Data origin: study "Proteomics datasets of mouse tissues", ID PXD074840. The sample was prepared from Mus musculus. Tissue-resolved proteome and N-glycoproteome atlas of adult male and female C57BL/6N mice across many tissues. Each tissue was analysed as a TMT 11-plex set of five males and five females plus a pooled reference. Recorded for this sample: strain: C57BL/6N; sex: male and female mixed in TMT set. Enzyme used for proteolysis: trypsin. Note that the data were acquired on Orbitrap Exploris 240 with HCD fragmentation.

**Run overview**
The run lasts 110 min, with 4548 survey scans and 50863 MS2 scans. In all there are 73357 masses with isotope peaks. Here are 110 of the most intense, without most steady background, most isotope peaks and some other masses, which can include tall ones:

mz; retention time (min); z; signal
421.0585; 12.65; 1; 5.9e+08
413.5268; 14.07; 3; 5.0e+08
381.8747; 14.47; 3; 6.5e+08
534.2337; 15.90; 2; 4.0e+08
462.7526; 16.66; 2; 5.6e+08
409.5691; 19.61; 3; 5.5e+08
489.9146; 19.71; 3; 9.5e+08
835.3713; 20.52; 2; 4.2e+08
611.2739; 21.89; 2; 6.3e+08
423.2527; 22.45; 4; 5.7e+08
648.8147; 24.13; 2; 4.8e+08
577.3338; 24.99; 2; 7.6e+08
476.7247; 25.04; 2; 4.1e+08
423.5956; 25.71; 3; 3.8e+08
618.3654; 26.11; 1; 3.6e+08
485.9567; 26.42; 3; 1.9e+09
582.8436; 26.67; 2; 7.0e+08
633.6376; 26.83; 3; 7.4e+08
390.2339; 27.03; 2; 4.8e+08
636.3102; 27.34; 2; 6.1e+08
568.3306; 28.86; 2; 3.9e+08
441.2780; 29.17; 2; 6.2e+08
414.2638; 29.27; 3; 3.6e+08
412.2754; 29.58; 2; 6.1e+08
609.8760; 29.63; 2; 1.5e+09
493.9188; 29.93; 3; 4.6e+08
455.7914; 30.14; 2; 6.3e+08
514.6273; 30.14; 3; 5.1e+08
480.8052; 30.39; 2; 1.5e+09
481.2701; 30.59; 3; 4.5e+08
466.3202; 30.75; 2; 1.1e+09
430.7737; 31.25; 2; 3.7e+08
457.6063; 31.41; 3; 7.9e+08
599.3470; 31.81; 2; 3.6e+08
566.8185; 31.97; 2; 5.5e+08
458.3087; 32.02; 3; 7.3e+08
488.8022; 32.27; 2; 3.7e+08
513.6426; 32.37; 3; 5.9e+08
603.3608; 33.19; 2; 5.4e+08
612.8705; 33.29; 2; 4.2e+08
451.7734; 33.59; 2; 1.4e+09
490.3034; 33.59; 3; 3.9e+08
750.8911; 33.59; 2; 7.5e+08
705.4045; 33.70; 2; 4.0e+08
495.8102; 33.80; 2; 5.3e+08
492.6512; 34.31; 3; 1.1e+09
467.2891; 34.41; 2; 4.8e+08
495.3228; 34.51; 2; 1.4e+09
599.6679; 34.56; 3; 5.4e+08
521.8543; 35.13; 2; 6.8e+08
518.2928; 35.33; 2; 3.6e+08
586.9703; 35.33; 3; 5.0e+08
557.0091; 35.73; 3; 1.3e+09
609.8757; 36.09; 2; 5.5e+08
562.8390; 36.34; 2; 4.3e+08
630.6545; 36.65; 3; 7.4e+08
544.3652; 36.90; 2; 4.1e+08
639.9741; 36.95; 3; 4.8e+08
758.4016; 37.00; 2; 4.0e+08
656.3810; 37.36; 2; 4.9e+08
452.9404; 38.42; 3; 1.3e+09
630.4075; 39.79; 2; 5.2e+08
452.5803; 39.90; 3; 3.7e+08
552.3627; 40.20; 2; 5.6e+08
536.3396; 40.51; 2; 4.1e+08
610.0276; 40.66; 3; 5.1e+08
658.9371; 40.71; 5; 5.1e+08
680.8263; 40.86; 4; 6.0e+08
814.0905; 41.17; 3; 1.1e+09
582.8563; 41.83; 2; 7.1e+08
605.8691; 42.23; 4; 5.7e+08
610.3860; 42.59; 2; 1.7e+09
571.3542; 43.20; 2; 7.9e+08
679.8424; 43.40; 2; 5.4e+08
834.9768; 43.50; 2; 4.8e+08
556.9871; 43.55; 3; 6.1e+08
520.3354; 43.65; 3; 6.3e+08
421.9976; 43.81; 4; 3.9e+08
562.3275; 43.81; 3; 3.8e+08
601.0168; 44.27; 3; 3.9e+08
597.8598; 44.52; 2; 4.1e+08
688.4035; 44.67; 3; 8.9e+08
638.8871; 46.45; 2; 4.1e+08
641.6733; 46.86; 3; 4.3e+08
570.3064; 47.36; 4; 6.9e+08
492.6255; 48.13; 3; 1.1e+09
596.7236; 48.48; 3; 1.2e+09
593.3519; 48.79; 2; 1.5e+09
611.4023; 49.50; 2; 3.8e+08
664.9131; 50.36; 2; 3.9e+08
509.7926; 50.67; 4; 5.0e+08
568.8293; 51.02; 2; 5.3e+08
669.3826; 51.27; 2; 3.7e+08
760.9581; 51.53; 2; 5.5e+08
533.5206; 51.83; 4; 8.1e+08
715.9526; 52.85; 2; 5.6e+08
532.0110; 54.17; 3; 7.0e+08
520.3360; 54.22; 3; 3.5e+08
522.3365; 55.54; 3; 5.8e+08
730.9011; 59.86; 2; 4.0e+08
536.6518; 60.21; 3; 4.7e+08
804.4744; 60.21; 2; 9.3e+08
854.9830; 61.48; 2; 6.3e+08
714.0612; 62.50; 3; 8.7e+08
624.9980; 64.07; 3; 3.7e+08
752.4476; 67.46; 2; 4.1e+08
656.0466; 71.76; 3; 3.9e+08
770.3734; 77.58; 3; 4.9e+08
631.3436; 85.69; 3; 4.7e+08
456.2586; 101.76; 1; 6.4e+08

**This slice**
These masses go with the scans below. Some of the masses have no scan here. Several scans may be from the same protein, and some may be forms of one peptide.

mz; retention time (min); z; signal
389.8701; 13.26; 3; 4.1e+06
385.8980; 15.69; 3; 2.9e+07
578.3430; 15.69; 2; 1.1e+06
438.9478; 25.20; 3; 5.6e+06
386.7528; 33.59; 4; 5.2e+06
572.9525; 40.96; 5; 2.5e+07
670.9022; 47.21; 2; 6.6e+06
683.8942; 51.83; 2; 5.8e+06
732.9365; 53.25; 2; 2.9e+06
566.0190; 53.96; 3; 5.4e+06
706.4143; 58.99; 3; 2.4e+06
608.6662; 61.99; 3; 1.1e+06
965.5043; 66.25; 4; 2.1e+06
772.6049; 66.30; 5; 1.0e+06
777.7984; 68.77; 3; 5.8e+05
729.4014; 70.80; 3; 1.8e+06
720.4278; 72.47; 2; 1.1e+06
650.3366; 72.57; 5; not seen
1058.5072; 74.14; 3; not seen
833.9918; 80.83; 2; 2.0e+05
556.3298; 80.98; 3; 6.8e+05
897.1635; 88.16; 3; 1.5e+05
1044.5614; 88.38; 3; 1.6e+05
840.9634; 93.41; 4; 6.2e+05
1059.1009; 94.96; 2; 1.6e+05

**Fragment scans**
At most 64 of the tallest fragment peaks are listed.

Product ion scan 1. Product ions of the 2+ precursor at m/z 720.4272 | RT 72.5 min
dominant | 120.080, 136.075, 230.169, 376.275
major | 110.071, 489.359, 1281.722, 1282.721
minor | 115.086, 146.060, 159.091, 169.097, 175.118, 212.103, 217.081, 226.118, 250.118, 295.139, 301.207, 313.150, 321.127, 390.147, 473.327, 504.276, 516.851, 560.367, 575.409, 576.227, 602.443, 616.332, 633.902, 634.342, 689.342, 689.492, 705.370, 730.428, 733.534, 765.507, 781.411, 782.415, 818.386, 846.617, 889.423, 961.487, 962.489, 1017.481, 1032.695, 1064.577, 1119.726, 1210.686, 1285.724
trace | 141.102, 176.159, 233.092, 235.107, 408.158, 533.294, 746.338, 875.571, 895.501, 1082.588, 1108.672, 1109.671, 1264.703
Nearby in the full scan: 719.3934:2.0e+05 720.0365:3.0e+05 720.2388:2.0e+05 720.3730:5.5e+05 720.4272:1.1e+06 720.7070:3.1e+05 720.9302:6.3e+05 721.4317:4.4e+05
Assigned peaks: y1+ = 376.28 | y2+ = 733.53 | y3+ = 846.62 | y4+ = 1032.70 | y4++ = 516.85 | y5+ = 1119.73 | y5++ = 560.37 | y6++ = 633.90 | b2+ = 321.13 | b3+ = 408.16 | b6+ = 1064.58 | b3-H2O+ = 390.15 | b4-H2O+ = 576.23 | F immonium = 120.08 | W immonium = 159.09 | tag ion = 230.17
Peptide matches:
#1 (ac)-MFSWLK(tmt)K(tmt) - 99%
Further peaks fit a co-eluting peptide: (tmt)-AMTTFLSTLGAQC(cam)VIASR, 3+, precursor 719.39. Ions: y1+ = 175.12 | b3+ = 533.29 | b4+ = 634.34 | y6+ = 705.37 | b5+ = 781.41 | y9+ = 961.49

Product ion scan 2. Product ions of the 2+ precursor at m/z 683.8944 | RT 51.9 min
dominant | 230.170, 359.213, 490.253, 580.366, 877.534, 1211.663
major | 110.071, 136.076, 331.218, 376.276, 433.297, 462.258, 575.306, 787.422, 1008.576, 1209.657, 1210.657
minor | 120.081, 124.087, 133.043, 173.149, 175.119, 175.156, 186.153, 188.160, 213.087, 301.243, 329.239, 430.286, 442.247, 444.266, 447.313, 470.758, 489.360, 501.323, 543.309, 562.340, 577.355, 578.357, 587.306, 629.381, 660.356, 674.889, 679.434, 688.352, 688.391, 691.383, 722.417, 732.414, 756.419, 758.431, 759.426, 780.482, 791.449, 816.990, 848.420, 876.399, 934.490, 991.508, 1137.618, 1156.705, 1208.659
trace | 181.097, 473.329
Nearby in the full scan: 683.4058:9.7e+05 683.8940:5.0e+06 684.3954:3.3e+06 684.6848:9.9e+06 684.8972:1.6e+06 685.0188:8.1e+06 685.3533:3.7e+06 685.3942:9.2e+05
Assigned peaks: y1+ = 376.28 | y2+ = 433.30 | y3+ = 580.37 | y4+ = 679.43 | y5+ = 780.48 | y6+ = 877.53 | y7+ = 1008.58 | b1+ = 359.21 | b2+ = 490.25 | b3+ = 587.31 | b4+ = 688.35 | b5+ = 787.42 | b6+ = 934.49 | b7+ = 991.51 | a1+ = 331.22 | a2+ = 462.26 | a4+ = 660.36 | a5+ = 759.43 | prec-H2O++ = 674.89 | F immonium = 120.08 | tag ion = 230.17
Peptide matches:
#1 (tmt)-EMPTVFGK(tmt) - 99%
Further peaks fit a co-eluting peptide: (tmt)-DVMIC(cam)PDTSLEDAK(tmt), 3+, precursor 684.68. Ions: b2+ = 444.27 | y2+ = 447.31 | y3+ = 562.34 | b3+ = 575.31 | b4+ = 688.39 | y4+ = 691.38 | b5+ = 848.42

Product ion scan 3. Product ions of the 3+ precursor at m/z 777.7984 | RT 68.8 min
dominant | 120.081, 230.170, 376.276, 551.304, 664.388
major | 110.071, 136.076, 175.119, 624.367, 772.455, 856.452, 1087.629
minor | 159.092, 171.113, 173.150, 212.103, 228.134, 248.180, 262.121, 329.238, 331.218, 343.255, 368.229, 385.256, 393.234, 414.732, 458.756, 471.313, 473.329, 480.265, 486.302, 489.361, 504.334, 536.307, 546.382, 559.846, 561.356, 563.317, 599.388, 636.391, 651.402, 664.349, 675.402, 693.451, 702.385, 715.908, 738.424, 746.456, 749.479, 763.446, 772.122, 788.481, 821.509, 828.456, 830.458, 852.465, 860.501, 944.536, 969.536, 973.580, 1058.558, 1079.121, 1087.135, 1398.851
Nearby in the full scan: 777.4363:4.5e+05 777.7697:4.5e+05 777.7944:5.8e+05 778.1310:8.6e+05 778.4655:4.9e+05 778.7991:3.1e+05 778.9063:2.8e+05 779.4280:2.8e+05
Assigned peaks: y1+ = 376.28 | y2+ = 504.33 | y3+ = 561.36 | y4+ = 675.40 | y5+ = 788.48 | y12++ = 944.54 | b1+ = 331.22 | b4+ = 702.39 | b8++ = 715.91 | b9++ = 772.46 | b9-H2O++ = 763.45 | b13-H2O++ = 969.54 | prec-NH3+++ = 772.12 | tag ion = 230.17
Peptide matches:
#1 (tmt)-TIEELEK(tmt)ELLNGQK(tmt) - 99%

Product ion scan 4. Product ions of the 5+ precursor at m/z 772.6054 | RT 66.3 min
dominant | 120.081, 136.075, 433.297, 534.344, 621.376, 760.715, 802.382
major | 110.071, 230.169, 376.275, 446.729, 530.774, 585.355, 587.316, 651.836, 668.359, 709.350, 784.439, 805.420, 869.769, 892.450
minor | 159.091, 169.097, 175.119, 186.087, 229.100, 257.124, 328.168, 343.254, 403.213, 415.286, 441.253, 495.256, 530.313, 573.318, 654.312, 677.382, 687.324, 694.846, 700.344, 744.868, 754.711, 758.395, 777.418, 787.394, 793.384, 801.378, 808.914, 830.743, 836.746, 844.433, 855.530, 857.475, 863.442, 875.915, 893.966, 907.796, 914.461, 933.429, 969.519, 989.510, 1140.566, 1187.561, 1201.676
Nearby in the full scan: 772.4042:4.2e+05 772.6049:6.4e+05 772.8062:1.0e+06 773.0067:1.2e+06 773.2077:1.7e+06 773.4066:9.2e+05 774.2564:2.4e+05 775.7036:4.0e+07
Assigned peaks: y1+ = 376.28 | y2+ = 433.30 | y3+ = 534.34 | y4+ = 621.38 | y5+ = 784.44 | y7+ = 969.52 | b4+ = 668.36 | b5+ = 805.42 | b5++ = 403.21 | b6+ = 892.45 | b6++ = 446.73 | b7+ = 989.51 | b7++ = 495.26 | b8++ = 530.77 | b9++ = 587.32 | b10++ = 651.84 | b11++ = 709.35 | b12++ = 744.87 | b13++ = 802.38 | b14++ = 875.92 | b15++ = 933.43 | b17++ = 1140.57 | b17+++ = 760.72 | b19+++ = 836.75 | b20+++ = 869.77 | y2-H2O+ = 415.29 | b11-H2O++ = 700.34 | b13-H2O++ = 793.38 | a5+ = 777.42 | internal-PA = 169.10 | internal-GQ = 186.09 | internal-PM = 229.10 | internal-AGQ = 257.12 | internal-PMV = 328.17 | internal-PMVL = 441.25 | internal-DGK(tmt) = 530.31 | internal-FDGK(tmt) = 677.38 | H immonium = 110.07 | F immonium = 120.08 | Y immonium = 136.08 | tag ion = 230.17
Peptide matches:
#1 (tmt)-FGSFHSPALEDADFDGK(tmt)PMVLVAGQYSTGK(tmt) - 99%

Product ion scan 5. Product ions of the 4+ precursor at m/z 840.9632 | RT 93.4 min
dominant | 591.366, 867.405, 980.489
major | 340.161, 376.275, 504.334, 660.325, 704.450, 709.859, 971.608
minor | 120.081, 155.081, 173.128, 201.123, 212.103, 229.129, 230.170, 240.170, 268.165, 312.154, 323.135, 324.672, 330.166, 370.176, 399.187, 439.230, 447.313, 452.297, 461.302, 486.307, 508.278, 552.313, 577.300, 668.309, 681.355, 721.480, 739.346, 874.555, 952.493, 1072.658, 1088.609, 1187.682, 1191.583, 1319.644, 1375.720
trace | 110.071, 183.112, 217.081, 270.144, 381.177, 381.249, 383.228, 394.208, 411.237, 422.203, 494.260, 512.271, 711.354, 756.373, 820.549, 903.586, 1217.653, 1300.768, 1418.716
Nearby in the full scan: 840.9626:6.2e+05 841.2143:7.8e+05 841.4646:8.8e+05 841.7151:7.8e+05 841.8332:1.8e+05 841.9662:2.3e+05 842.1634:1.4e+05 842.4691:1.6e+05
Assigned peaks: y1+ = 376.28 | y2+ = 447.31 | y3+ = 504.33 | y4+ = 591.37 | y5+ = 704.45 | y7+ = 874.56 | y8+ = 971.61 | y8++ = 486.31 | y9+ = 1072.66 | y10+ = 1187.68 | y11+ = 1300.77 | b2+ = 508.28 | b3+ = 668.31 | b4+ = 739.35 | b5+ = 867.41 | b6+ = 980.49 | b8+ = 1191.58 | b9+ = 1319.64 | b10+ = 1418.72 | a4+ = 711.35 | a6+ = 952.49 | internal-PG = 155.08 | internal-SI-CO = 173.13 | internal-SI-H2O = 183.11 | internal-SI = 201.12 | internal-PN = 212.10 | internal-ES = 217.08 | internal-PGI = 268.17 | internal-LES-H2O = 312.15 | internal-LES = 330.17 | internal-PNQ = 340.16 | internal-PGIL = 381.25 | internal-PNQV = 439.23 | internal-PNQVL = 552.31 | internal-PNQVLE = 681.36 | F immonium = 120.08 | tag ion = 230.17
Peptide matches:
#1 (tmt)-FMC(cam)AQLPNQVLESISIIDTPGILSGAK(tmt) - 99%

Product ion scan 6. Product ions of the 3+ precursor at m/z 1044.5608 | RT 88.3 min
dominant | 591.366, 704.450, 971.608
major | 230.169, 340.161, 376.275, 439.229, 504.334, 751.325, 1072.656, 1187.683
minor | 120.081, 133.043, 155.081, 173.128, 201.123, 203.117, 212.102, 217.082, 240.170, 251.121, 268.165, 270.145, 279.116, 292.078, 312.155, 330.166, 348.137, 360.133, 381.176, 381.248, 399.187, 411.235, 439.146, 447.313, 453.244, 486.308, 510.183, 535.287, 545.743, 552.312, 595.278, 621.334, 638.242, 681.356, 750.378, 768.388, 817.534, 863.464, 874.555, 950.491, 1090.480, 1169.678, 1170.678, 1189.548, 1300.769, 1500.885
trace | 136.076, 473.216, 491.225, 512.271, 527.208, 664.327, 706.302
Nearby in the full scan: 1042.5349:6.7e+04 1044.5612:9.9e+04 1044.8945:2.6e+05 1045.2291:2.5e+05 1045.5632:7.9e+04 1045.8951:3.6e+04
Relative to scan 5, the neutral mass is about 229.16 Da lighter. Recurring here: that scan's y4+, y5+, y7+, y8+, y8++, y9+, y10+ and y11+. Moved by the same mass: scan 5's b2+ to 279.12, b3+ to 439.15, b4+ to 510.18, b5+ to 638.24, b6+ to 751.33.
Assigned peaks: y1+ = 376.28 | y2+ = 447.31 | y3+ = 504.33 | y4+ = 591.37 | y5+ = 704.45 | y6+ = 817.53 | y7+ = 874.56 | y8+ = 971.61 | y8++ = 486.31 | y9+ = 1072.66 | y10+ = 1187.68 | y11+ = 1300.77 | y13+ = 1500.89 | b2+ = 279.12 | b3+ = 439.15 | b4+ = 510.18 | b5+ = 638.24 | b6+ = 751.33 | b9+ = 1090.48 | b10+ = 1189.55 | y10-H2O+ = 1169.68 | a2+ = 251.12 | internal-PG = 155.08 | internal-SI-CO = 173.13 | internal-SI = 201.12 | internal-PN = 212.10 | internal-ES = 217.08 | internal-PGI = 268.17 | internal-MC(cam) = 292.08 | internal-LES-H2O = 312.16 | internal-LES = 330.17 | internal-PNQ = 340.16 | internal-C(cam)AQ = 360.13 | internal-PGIL = 381.25 | internal-PNQV = 439.23 | internal-QLPN = 453.24 | internal-C(cam)AQL = 473.22 | internal-PNQVL = 552.31 | internal-PNQVLE = 681.36 | F immonium = 120.08 | C(cam) immonium = 133.04 | tag ion = 230.17 | y10-H2O+ M+1 = 1170.68
Peptide matches:
#1 FMC(cam)AQLPNQVLESISIIDTPGILSGAK(tmt) - 99%

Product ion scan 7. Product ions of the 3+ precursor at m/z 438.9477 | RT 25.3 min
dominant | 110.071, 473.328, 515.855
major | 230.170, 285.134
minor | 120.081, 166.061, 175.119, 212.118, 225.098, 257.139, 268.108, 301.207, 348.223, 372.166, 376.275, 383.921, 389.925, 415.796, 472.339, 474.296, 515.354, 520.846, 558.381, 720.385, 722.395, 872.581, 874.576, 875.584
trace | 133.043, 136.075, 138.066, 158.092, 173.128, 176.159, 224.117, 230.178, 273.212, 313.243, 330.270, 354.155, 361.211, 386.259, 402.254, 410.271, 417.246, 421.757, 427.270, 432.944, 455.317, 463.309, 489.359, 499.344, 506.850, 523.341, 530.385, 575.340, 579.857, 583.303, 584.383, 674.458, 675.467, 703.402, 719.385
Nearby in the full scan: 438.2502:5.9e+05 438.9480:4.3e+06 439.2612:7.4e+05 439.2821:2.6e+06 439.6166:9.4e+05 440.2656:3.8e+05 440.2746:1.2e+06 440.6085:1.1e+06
Assigned peaks: y1+ = 376.28 | y2+ = 473.33 | y3++ = 415.80 | y4++ = 472.34 | y5++ = 515.86 | y6++ = 584.38 | y6+++ = 389.93 | b2+ = 285.13 | b3+ = 372.17 | b5++ = 421.76 | y2-H2O+ = 455.32 | y5-H2O++ = 506.85 | b3-H2O+ = 354.16 | a2+ = 257.14 | prec-H2O+++ = 432.94 | internal-HS = 225.10 | internal-SLK(tmt) = 558.38 | H immonium = 110.07 | F immonium = 120.08 | tag ion = 230.17
Peptide matches:
#1 FHSLK(tmt)PK(tmt) - 99%

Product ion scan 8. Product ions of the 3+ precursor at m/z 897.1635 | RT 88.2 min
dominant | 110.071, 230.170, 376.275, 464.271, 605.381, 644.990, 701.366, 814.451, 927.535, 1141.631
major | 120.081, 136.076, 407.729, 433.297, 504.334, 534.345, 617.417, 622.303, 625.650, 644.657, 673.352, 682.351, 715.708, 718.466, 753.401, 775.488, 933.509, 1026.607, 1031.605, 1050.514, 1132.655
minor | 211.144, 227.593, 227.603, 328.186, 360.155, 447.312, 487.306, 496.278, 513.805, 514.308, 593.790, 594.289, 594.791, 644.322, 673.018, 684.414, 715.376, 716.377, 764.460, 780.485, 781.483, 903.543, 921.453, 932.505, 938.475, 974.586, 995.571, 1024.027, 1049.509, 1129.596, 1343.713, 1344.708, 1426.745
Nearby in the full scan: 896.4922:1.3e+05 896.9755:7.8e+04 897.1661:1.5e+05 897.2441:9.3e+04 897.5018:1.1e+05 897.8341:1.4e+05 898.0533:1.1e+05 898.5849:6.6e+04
Assigned peaks: y1+ = 376.28 | y2+ = 433.30 | y3+ = 534.35 | y4+ = 605.38 | y5+ = 718.47 | y6+ = 775.49 | y7+ = 903.54 | y8+ = 974.59 | y9+ = 1031.61 | y10+ = 1132.66 | b5+ = 701.37 | b6+ = 814.45 | b7+ = 927.54 | b8+ = 1026.61 | b9+ = 1141.63 | b11+ = 1343.71 | b12-H2O+ = 1426.75 | a3+ = 487.31 | internal-IVD = 328.19 | tag ion = 230.17 | b11+ M+1 = 1344.71
Peptide matches:
#1 (tmt)-DLGADIIVDMATLTGAQGIATGK(tmt) - 99%

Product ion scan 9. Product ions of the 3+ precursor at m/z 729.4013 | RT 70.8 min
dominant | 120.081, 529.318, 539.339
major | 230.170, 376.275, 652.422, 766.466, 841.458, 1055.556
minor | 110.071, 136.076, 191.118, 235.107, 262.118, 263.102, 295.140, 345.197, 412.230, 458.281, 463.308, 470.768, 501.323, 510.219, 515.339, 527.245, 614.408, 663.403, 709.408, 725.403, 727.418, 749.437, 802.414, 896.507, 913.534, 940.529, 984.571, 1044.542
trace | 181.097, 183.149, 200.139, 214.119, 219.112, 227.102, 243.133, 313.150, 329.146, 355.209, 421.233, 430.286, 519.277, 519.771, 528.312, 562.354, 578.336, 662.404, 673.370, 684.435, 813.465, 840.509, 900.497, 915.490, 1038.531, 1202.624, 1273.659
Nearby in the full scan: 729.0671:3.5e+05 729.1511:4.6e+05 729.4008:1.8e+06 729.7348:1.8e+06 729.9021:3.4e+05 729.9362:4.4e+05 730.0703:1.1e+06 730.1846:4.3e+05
Assigned peaks: y1+ = 376.28 | y2+ = 539.34 | y3+ = 652.42 | y4+ = 766.47 | y5+ = 913.53 | y6+ = 984.57 | y9++ = 673.37 | b1+ = 345.20 | b2+ = 458.28 | b3+ = 529.32 | b5+ = 727.42 | b6+ = 841.46 | b7+ = 940.53 | b8+ = 1055.56 | b9+ = 1202.62 | b10+ = 1273.66 | y4-NH3+ = 749.44 | y5-NH3+ = 896.51 | b5-H2O+ = 709.41 | b8-NH3+ = 1038.53 | a2+ = 430.29 | a3+ = 501.32 | a6+ = 813.47 | internal-FA-CO = 191.12 | internal-NV = 214.12 | internal-FA = 219.11 | internal-DF-CO = 235.11 | internal-FN = 262.12 | internal-DF = 263.10 | internal-PTN-H2O = 295.14 | internal-PTN = 313.15 | internal-NVD = 329.15 | internal-PTNVD = 527.25 | F immonium = 120.08 | Y immonium = 136.08 | tag ion = 230.17
Peptide matches:
#1 (tmt)-DLAPTNVDFAFNLYK(tmt) - 99%

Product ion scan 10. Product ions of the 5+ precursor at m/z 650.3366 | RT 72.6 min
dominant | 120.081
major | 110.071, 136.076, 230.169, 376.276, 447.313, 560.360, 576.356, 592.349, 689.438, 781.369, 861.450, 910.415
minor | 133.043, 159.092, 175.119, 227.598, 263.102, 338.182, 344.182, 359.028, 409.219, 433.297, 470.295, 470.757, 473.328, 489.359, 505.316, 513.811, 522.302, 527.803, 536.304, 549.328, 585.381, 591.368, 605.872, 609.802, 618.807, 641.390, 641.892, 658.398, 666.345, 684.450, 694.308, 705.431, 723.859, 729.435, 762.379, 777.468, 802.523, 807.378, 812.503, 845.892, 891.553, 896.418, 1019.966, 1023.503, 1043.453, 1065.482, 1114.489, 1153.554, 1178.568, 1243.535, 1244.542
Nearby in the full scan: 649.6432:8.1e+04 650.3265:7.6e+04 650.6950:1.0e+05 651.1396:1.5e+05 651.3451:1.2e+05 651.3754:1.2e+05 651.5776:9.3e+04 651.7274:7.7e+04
Assigned peaks: y1+ = 376.28 | y2+ = 447.31 | y3+ = 576.36 | y4+ = 689.44 | y5+ = 802.52 | y6++ = 470.30 | y7++ = 513.81 | y8++ = 549.33 | y9++ = 605.87 | y10++ = 641.39 | b9++ = 609.80 | b10++ = 666.35 | b11++ = 723.86 | b12++ = 781.37 | b13++ = 845.89 | b14++ = 910.42 | internal-SHL = 338.18 | internal-LASH = 409.22 | H immonium = 110.07 | F immonium = 120.08 | tag ion = 230.17 | y10++ M+1 = 641.89
Peptide matches:
#1 (tmt)-LSDVDRDGMLDDEEFALASHLIEAK(tmt) - 99%

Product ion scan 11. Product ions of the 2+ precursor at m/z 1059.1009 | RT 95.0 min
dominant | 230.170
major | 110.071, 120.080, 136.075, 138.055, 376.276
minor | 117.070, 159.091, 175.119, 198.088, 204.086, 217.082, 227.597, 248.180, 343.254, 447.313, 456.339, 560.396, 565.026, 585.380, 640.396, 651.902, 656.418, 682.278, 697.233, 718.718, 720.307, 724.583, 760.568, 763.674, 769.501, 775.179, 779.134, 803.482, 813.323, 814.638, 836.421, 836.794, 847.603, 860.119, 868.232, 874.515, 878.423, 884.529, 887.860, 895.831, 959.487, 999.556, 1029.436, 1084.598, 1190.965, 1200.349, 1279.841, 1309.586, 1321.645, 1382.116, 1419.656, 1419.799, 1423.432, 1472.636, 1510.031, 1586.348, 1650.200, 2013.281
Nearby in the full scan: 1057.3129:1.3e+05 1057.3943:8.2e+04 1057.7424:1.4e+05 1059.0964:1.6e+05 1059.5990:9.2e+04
Assigned peaks: y1+ = 376.28 | y2+ = 447.31 | y3+ = 560.40 | y5+ = 803.48 | y6+ = 874.52 | b1+ = 343.25 | b2+ = 456.34 | b3+ = 585.38 | b4+ = 656.42 | b5+ = 769.50 | b6+ = 884.53 | b7+ = 999.56 | tag ion = 230.17
Peptide matches:
#1 (tmt)-LLEALDDMLAQDIAK(tmt) - 99%

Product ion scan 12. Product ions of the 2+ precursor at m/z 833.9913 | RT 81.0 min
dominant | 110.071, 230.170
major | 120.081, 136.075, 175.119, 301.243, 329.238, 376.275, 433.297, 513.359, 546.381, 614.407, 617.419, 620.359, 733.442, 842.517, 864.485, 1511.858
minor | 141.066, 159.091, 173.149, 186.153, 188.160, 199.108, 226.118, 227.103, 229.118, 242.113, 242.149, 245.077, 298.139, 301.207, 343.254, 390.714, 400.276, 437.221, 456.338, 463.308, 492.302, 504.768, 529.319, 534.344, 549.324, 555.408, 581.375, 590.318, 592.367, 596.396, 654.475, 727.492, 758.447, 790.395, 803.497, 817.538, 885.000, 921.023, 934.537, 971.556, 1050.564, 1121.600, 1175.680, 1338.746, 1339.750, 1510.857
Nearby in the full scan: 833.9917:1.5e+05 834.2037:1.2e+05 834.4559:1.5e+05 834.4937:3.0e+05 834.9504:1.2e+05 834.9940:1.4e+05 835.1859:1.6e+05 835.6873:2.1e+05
Assigned peaks: y1+ = 376.28 | y2+ = 433.30 | y3+ = 546.38 | y4+ = 617.42 | y5+ = 803.50 | y6+ = 934.54 | y9+ = 1175.68 | y10+ = 1338.75 | b1+ = 329.24 | b2+ = 492.30 | b3+ = 549.32 | b4+ = 620.36 | b5+ = 733.44 | b6+ = 864.49 | b7+ = 1050.56 | b8+ = 1121.60 | a1+ = 301.24 | a4+ = 592.37 | internal-GAL = 242.15 | Y immonium = 136.08 | W immonium = 159.09 | tag ion = 230.17 | y10+ M+1 = 1339.75
Peptide matches:
#1 (tmt)-VYGALMWALGK(tmt) - 99%

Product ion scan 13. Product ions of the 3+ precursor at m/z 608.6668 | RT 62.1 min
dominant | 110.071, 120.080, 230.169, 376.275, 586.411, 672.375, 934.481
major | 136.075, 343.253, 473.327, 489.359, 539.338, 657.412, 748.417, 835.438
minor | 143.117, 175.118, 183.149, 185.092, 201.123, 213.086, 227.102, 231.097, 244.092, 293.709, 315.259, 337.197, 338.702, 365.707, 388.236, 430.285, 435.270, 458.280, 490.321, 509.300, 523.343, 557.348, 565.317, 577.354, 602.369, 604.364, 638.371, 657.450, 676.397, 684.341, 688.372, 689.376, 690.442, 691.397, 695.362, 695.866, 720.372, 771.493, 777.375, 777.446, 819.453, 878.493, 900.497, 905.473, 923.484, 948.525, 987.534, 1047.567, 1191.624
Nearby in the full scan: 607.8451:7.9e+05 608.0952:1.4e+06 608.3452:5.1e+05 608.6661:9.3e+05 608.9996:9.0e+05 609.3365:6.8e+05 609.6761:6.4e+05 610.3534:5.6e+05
Assigned peaks: no ion series assigned
Peptide matches: no reliable match
Part of the spectrum fits: (tmt)-IFNSGADLSGITEENAPLK(tmt), 4+, precursor 609.33. Ions: y1+ = 376.28 | y2+ = 489.36 | b2+ = 490.32 | y3+ = 586.41 | b3+ = 604.36 | y4+ = 657.45 | b4+ = 691.40 | b5+ = 748.42 | y5+ = 771.49 | b6+ = 819.45 | b7+ = 934.48 | b8+ = 1047.57 | b10+ = 1191.62

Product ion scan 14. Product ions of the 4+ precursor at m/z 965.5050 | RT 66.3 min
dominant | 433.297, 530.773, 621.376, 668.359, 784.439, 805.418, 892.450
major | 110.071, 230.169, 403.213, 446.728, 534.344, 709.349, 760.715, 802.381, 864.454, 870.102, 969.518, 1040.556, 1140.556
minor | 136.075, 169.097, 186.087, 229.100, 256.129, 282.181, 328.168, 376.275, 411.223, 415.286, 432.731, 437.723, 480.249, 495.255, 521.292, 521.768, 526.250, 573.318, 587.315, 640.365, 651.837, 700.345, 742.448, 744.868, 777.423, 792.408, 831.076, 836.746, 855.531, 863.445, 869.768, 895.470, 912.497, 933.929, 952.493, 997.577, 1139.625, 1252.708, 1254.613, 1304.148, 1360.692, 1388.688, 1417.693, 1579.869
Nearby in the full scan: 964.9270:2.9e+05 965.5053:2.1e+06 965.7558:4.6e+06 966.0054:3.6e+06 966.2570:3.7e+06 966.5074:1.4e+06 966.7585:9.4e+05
The same neutral mass as scan 4, at another charge and at about the same time. The peaks in common include that scan's b19+++, b20+++, y1+, y2+, y3+, y4+, y5+ and y7+.
Assigned peaks: y1+ = 376.28 | y2+ = 433.30 | y3+ = 534.34 | y4+ = 621.38 | y5+ = 784.44 | y6+ = 912.50 | y7+ = 969.52 | y8+ = 1040.56 | y9+ = 1139.63 | y10+ = 1252.71 | y13+ = 1579.87 | y15++ = 997.58 | b3+ = 521.29 | b4+ = 668.36 | b5+ = 805.42 | b5++ = 403.21 | b6+ = 892.45 | b6++ = 446.73 | b7++ = 495.26 | b8++ = 530.77 | b9++ = 587.32 | b10++ = 651.84 | b11+ = 1417.69 | b11++ = 709.35 | b12++ = 744.87 | b13++ = 802.38 | b17+++ = 760.72 | b19++ = 1254.61 | b19+++ = 836.75 | b20++ = 1304.15 | b20+++ = 869.77 | b21++ = 1360.69 | y2-H2O+ = 415.29 | y6-NH3+ = 895.47 | y7-NH3+ = 952.49 | b6-H2O++ = 437.72 | b8-H2O++ = 521.77 | b11-H2O++ = 700.35 | a4+ = 640.37 | a5+ = 777.42 | a6+ = 864.45 | internal-PA = 169.10 | internal-GQ = 186.09 | internal-PM = 229.10 | internal-SPA = 256.13 | internal-PAL = 282.18 | internal-PMV = 328.17 | internal-PALE = 411.22 | internal-PALED = 526.25 | H immonium = 110.07 | Y immonium = 136.08 | tag ion = 230.17 | b20+++ M+1 = 870.10
Peptide matches:
#1 (tmt)-FGSFHSPALEDADFDGK(tmt)PMVLVAGQYSTGK(tmt) - 99%

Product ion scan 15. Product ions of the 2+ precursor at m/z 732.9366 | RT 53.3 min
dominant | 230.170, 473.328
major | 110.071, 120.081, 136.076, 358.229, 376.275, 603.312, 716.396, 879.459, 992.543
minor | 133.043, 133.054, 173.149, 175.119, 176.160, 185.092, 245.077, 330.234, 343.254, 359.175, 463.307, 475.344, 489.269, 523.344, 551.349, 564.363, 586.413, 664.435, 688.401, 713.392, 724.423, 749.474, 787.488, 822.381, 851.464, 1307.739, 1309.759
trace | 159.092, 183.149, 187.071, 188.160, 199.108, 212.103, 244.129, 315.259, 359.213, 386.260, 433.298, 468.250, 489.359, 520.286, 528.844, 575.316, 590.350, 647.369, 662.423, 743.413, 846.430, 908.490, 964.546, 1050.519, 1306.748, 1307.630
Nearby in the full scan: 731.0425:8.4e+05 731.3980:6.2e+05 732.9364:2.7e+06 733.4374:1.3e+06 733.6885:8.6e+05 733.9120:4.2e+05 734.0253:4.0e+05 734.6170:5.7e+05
Assigned peaks: y1+ = 376.28 | y2+ = 473.33 | y3+ = 586.41 | y4+ = 749.47 | b1+ = 358.23 | b2+ = 489.27 | b3+ = 603.31 | b4+ = 716.40 | b5+ = 879.46 | b6+ = 992.54 | a1+ = 330.23 | a3+ = 575.32 | a4+ = 688.40 | a5+ = 851.46 | a6+ = 964.55 | prec-NH3++ = 724.42 | internal-MNL = 359.18 | Y immonium = 136.08 | tag ion = 230.17
Peptide matches:
#1 (tmt)-QMNLYIPK(tmt) - 99%

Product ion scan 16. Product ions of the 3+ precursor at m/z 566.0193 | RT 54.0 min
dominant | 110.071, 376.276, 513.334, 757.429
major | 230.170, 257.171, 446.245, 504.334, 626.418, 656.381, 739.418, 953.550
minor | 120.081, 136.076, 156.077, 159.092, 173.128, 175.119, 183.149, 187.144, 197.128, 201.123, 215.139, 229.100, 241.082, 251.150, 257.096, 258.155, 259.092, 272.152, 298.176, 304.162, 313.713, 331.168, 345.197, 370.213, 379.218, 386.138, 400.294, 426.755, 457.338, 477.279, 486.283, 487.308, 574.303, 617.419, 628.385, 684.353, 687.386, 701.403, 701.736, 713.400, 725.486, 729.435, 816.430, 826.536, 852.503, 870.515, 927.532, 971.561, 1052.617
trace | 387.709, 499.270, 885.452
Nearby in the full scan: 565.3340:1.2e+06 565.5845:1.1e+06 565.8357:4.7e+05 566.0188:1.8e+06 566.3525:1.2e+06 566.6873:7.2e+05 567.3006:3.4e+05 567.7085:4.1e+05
Assigned peaks: y1+ = 376.28 | y2+ = 513.33 | y2++ = 257.17 | y3+ = 626.42 | y3++ = 313.71 | y4+ = 725.49 | y5+ = 826.54 | b1+ = 345.20 | b2+ = 446.25 | b4+ = 656.38 | b5+ = 757.43 | b6+ = 870.52 | b7+ = 971.56 | b5-H2O+ = 739.42 | b6-H2O+ = 852.50 | b7-H2O+ = 953.55 | b8-H2O+ = 1052.62 | a4+ = 628.39 | a5+ = 729.44 | internal-TV-CO = 173.13 | internal-LT-CO = 187.14 | internal-LT-H2O = 197.13 | internal-TV = 201.12 | internal-LT = 215.14 | internal-LH = 251.15 | H immonium = 110.07 | tag ion = 230.17
Peptide matches:
#1 (tmt)-DTPLTLTVLHK(tmt) - 99%

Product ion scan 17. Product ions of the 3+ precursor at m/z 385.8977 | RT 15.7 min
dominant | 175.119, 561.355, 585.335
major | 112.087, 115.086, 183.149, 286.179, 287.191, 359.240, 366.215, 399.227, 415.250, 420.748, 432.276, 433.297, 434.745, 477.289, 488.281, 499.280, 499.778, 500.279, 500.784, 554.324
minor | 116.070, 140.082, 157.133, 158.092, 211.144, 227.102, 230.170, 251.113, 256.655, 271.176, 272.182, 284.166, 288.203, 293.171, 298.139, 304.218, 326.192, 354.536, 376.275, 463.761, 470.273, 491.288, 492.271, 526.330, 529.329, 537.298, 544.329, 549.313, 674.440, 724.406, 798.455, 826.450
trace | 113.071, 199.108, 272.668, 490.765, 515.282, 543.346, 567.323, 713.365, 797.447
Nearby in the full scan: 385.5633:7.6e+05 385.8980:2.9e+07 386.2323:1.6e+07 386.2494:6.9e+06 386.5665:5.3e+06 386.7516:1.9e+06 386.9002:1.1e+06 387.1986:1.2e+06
Assigned peaks: y1+ = 175.12 | y2+ = 288.20 | y3+ = 359.24 | y4+ = 488.28 | y5+ = 585.34 | y5++ = 293.17 | b1+ = 287.19 | b2+ = 415.25 | b3++ = 286.18 | b5+ = 797.45 | b5++ = 399.23 | b6++ = 434.75 | b7++ = 491.29 | y1-NH3+ = 158.09 | y2-NH3+ = 271.18 | y4-H2O+ = 470.27 | y5-H2O+ = 567.32 | y5-H2O++ = 284.17 | y6-NH3+ = 724.41 | b3-NH3+ = 554.32 | b4-NH3++ = 326.19 | internal-PE-CO = 199.11 | internal-PE = 227.10 | internal-PEA = 298.14 | R-NH3 immonium = 112.09 | tag ion = 230.17
Peptide matches:
#1 (tmt)-GQRPEAIR - 99%

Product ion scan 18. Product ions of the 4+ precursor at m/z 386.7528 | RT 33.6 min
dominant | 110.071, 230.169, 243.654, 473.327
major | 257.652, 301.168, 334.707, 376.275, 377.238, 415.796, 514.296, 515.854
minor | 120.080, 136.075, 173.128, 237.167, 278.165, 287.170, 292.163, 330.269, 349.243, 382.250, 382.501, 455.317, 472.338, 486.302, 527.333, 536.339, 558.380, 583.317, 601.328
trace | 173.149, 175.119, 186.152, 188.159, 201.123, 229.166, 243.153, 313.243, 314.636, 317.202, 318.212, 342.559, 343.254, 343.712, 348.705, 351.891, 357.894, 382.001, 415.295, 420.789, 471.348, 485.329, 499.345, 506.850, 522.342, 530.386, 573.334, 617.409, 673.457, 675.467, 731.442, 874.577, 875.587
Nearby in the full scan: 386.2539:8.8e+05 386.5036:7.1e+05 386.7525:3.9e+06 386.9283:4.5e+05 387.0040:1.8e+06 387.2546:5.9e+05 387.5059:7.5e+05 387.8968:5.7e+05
Against scan 7, this peptide measures about 229.16 Da heavier. Recurring here: that scan's y1+, y2+, y3++, y4++ and y5++. Moved by the same mass, divided by the ion's charge: scan 7's b2+ to 514.30, b3+ to 601.33, b5++ to 536.34.
Assigned peaks: y1+ = 376.28 | y2+ = 473.33 | y2++ = 237.17 | y3++ = 415.80 | y4++ = 472.34 | y5++ = 515.85 | b1+ = 377.24 | b2+ = 514.30 | b2++ = 257.65 | b3+ = 601.33 | b3++ = 301.17 | b5++ = 536.34 | b5+++ = 357.89 | y2-H2O+ = 455.32 | y5-H2O++ = 506.85 | b3-H2O+ = 583.32 | b3-H2O++ = 292.16 | b4-H2O++ = 348.71 | b5-H2O++ = 527.33 | a1+ = 349.24 | a2+ = 486.30 | a3+ = 573.33 | prec-H2O++++ = 382.25 | internal-SL-CO = 173.13 | internal-SL = 201.12 | internal-LK(tmt) = 471.35 | internal-SLK(tmt) = 558.38 | H immonium = 110.07 | F immonium = 120.08 | tag ion = 230.17 | prec-H2O++++ M+1 = 382.50
Peptide matches:
#1 (tmt)-FHSLK(tmt)PK(tmt) - 99%

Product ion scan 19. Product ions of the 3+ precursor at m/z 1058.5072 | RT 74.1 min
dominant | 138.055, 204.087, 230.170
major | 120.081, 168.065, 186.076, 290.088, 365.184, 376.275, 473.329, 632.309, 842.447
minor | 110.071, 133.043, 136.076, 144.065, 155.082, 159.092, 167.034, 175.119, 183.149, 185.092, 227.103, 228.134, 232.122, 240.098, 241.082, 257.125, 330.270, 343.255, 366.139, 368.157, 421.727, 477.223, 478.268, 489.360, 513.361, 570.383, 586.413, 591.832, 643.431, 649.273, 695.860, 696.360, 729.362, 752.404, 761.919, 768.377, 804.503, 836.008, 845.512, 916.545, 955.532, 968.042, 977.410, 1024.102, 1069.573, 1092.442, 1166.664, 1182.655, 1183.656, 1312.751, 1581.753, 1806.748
Assigned peaks: y1+ = 175.12 | y4+ = 477.22 | y6+ = 649.27 | y9+ = 977.41 | y10+ = 1092.44 | b4+ = 632.31 | b5+ = 729.36 | b6+ = 842.45 | b7+ = 955.53 | b8+ = 1069.57 | b9+ = 1182.66 | C(cam) immonium = 133.04 | tag ion = 230.17 | b9+ M+1 = 1183.66
Peptide matches:
#1 (tmt)-ASEDPLLNLVSPLDC(cam)EVDAQEGDNMGR - 90%

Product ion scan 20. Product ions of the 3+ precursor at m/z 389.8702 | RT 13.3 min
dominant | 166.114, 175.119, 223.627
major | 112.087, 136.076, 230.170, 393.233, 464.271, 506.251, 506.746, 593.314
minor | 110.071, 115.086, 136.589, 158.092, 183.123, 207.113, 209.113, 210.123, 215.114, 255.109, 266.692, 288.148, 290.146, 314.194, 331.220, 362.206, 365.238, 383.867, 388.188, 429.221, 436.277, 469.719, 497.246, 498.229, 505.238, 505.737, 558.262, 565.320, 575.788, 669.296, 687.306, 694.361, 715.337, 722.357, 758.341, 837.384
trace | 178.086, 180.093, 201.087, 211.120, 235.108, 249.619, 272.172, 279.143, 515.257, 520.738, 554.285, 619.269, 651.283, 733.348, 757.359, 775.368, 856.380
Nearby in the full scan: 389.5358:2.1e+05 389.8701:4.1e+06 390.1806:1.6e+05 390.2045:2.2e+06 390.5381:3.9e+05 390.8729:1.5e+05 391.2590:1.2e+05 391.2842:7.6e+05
Assigned peaks: y1+ = 175.12 | y2+ = 331.22 | y2++ = 166.11 | y3++ = 223.63 | y4++ = 288.15 | y6+ = 775.37 | y6++ = 388.19 | b1+ = 393.23 | b2+ = 464.27 | b3+ = 593.31 | b4+ = 722.36 | b5+ = 837.38 | b6++ = 497.25 | y1-NH3+ = 158.09 | y2-NH3+ = 314.19 | y3-NH3+ = 429.22 | y3-NH3++ = 215.11 | y4-NH3+ = 558.26 | y4-H2O++ = 279.14 | y5-NH3+ = 687.31 | y6-H2O+ = 757.36 | y6-NH3+ = 758.34 | a1+ = 365.24 | a2+ = 436.28 | a3+ = 565.32 | a4+ = 694.36 | prec-H2O+++ = 383.87 | internal-AE = 201.09 | R-NH3 immonium = 112.09 | Y immonium = 136.08 | tag ion = 230.17
Peptide matches:
#1 (tmt)-YAEEDRR - 99%

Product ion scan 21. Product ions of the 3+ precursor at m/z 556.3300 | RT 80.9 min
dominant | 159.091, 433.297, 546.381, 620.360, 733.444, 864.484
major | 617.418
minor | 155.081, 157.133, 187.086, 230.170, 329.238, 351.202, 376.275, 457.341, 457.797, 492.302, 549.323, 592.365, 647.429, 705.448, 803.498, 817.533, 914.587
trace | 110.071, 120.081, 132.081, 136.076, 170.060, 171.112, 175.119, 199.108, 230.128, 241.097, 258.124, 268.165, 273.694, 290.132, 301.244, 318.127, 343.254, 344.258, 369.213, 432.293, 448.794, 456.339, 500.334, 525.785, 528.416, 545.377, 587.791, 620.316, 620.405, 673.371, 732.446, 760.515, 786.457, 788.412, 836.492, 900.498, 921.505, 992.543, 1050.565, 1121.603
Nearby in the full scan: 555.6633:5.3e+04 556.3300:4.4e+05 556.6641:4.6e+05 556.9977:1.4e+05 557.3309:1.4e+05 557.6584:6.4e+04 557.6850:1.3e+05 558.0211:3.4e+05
The same neutral mass as scan 12, in a different charge state and at about the same time. The peaks in common include that scan's b6+, b7+, b8+, y1+, y2+, y3+, y4+ and y5+.
Assigned peaks: y1+ = 376.28 | y2+ = 433.30 | y3+ = 546.38 | y3++ = 273.69 | y4+ = 617.42 | y5+ = 803.50 | b1+ = 329.24 | b2+ = 492.30 | b3+ = 549.32 | b4+ = 620.36 | b5+ = 733.44 | b6+ = 864.48 | b7+ = 1050.57 | b8+ = 1121.60 | a1+ = 301.24 | a4+ = 592.37 | a5+ = 705.45 | a6+ = 836.49 | internal-LG = 171.11 | internal-WA-CO = 230.13 | internal-WA = 258.12 | internal-MW-CO = 290.13 | internal-MW = 318.13 | Y immonium = 136.08 | W immonium = 159.09 | tag ion = 230.17
Peptide matches:
#1 (tmt)-VYGALMWALGK(tmt) - 99%

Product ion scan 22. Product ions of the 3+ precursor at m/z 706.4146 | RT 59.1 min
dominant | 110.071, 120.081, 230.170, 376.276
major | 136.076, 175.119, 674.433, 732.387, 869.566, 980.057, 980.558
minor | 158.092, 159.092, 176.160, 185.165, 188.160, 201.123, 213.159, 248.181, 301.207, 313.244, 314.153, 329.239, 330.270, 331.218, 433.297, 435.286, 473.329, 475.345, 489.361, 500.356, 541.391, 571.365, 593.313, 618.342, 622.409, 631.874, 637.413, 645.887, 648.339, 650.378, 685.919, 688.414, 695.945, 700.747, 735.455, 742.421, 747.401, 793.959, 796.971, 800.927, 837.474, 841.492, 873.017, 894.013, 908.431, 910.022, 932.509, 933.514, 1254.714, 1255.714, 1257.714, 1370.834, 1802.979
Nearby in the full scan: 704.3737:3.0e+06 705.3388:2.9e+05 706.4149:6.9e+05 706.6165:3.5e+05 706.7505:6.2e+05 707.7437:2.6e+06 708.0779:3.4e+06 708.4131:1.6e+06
Assigned peaks: y1+ = 175.12 | y7+ = 742.42 | y11+ = 1370.83 | y11++ = 685.92 | y12++ = 735.46 | y14++ = 894.01 | b1+ = 331.22 | b3+ = 648.34 | b4+ = 747.40 | b7++ = 631.87 | b8++ = 688.41 | b10++ = 793.96 | b11++ = 837.47 | y1-NH3+ = 158.09 | prec-NH3+++ = 700.75 | W immonium = 159.09 | tag ion = 230.17
Peptide matches:
#1 (tmt)-TWMVGTK(tmt)LPNSVLGR - 99%

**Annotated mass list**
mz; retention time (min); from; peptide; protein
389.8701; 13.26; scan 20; (tmt)-YAEEDRR; Hspa9
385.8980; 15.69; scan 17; (tmt)-GQRPEAIR; Ehd2
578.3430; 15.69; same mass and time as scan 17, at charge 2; (tmt)-GQRPEAIR; Ehd2
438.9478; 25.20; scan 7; FHSLK(tmt)PK(tmt); Ehd2 (or a close relative)
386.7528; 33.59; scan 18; (tmt)-FHSLK(tmt)PK(tmt); Ehd2 (or a close relative)
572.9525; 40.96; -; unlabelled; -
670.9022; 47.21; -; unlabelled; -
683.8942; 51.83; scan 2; (tmt)-EMPTVFGK(tmt); Ehd2
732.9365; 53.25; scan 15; (tmt)-QMNLYIPK(tmt); Serpina6
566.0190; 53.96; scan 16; (tmt)-DTPLTLTVLHK(tmt); Serpina6
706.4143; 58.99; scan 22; (tmt)-TWMVGTK(tmt)LPNSVLGR; Ehd2
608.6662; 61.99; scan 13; unlabelled; -
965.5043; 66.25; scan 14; (tmt)-FGSFHSPALEDADFDGK(tmt)PMVLVAGQYSTGK(tmt); Ehd2
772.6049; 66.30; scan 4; (tmt)-FGSFHSPALEDADFDGK(tmt)PMVLVAGQYSTGK(tmt); Ehd2
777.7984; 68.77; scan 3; (tmt)-TIEELEK(tmt)ELLNGQK(tmt); Gpd1l
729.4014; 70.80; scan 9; (tmt)-DLAPTNVDFAFNLYK(tmt); Serpina6
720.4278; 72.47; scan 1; (ac)-MFSWLK(tmt)K(tmt); Ehd2
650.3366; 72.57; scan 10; (tmt)-LSDVDRDGMLDDEEFALASHLIEAK(tmt); Ehd2
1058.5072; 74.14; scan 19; (tmt)-ASEDPLLNLVSPLDC(cam)EVDAQEGDNMGR; Npepl1
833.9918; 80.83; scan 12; (tmt)-VYGALMWALGK(tmt); Ehd2
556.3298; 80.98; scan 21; (tmt)-VYGALMWALGK(tmt); Ehd2
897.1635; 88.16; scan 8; (tmt)-DLGADIIVDMATLTGAQGIATGK(tmt); Npepl1
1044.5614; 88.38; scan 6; FMC(cam)AQLPNQVLESISIIDTPGILSGAK(tmt); Ehd2
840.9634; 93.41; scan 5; (tmt)-FMC(cam)AQLPNQVLESISIIDTPGILSGAK(tmt); Ehd2
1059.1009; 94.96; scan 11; (tmt)-LLEALDDMLAQDIAK(tmt); Ehd2

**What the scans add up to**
- Scans 1, 2, 4, 5, 6, 7, 10, 11, 12, 14, 17, 18, 21 and 22: 10 peptides of EH domain-containing protein 2 (Ehd2, Q8BH64). These scans cover residues 1-7, 12-19, 42-71, 136-162, 232-242, 317-324, 371-392, 474-488 and 492-516 of its 543 residues. 1 of the peptides could also come from a close relative.
- Scans 8 and 19: 2 peptides of Probable aminopeptidase NPEPL1 (Npepl1, Q6NSR8). These scans cover residues 359-381 and 490-516 of its 524 residues.
- Scans 9, 15 and 16: 3 peptides of Corticosteroid-binding globulin (Serpina6, Q06770). These scans cover residues 33-47, 289-296 and 330-340 of its 397 residues.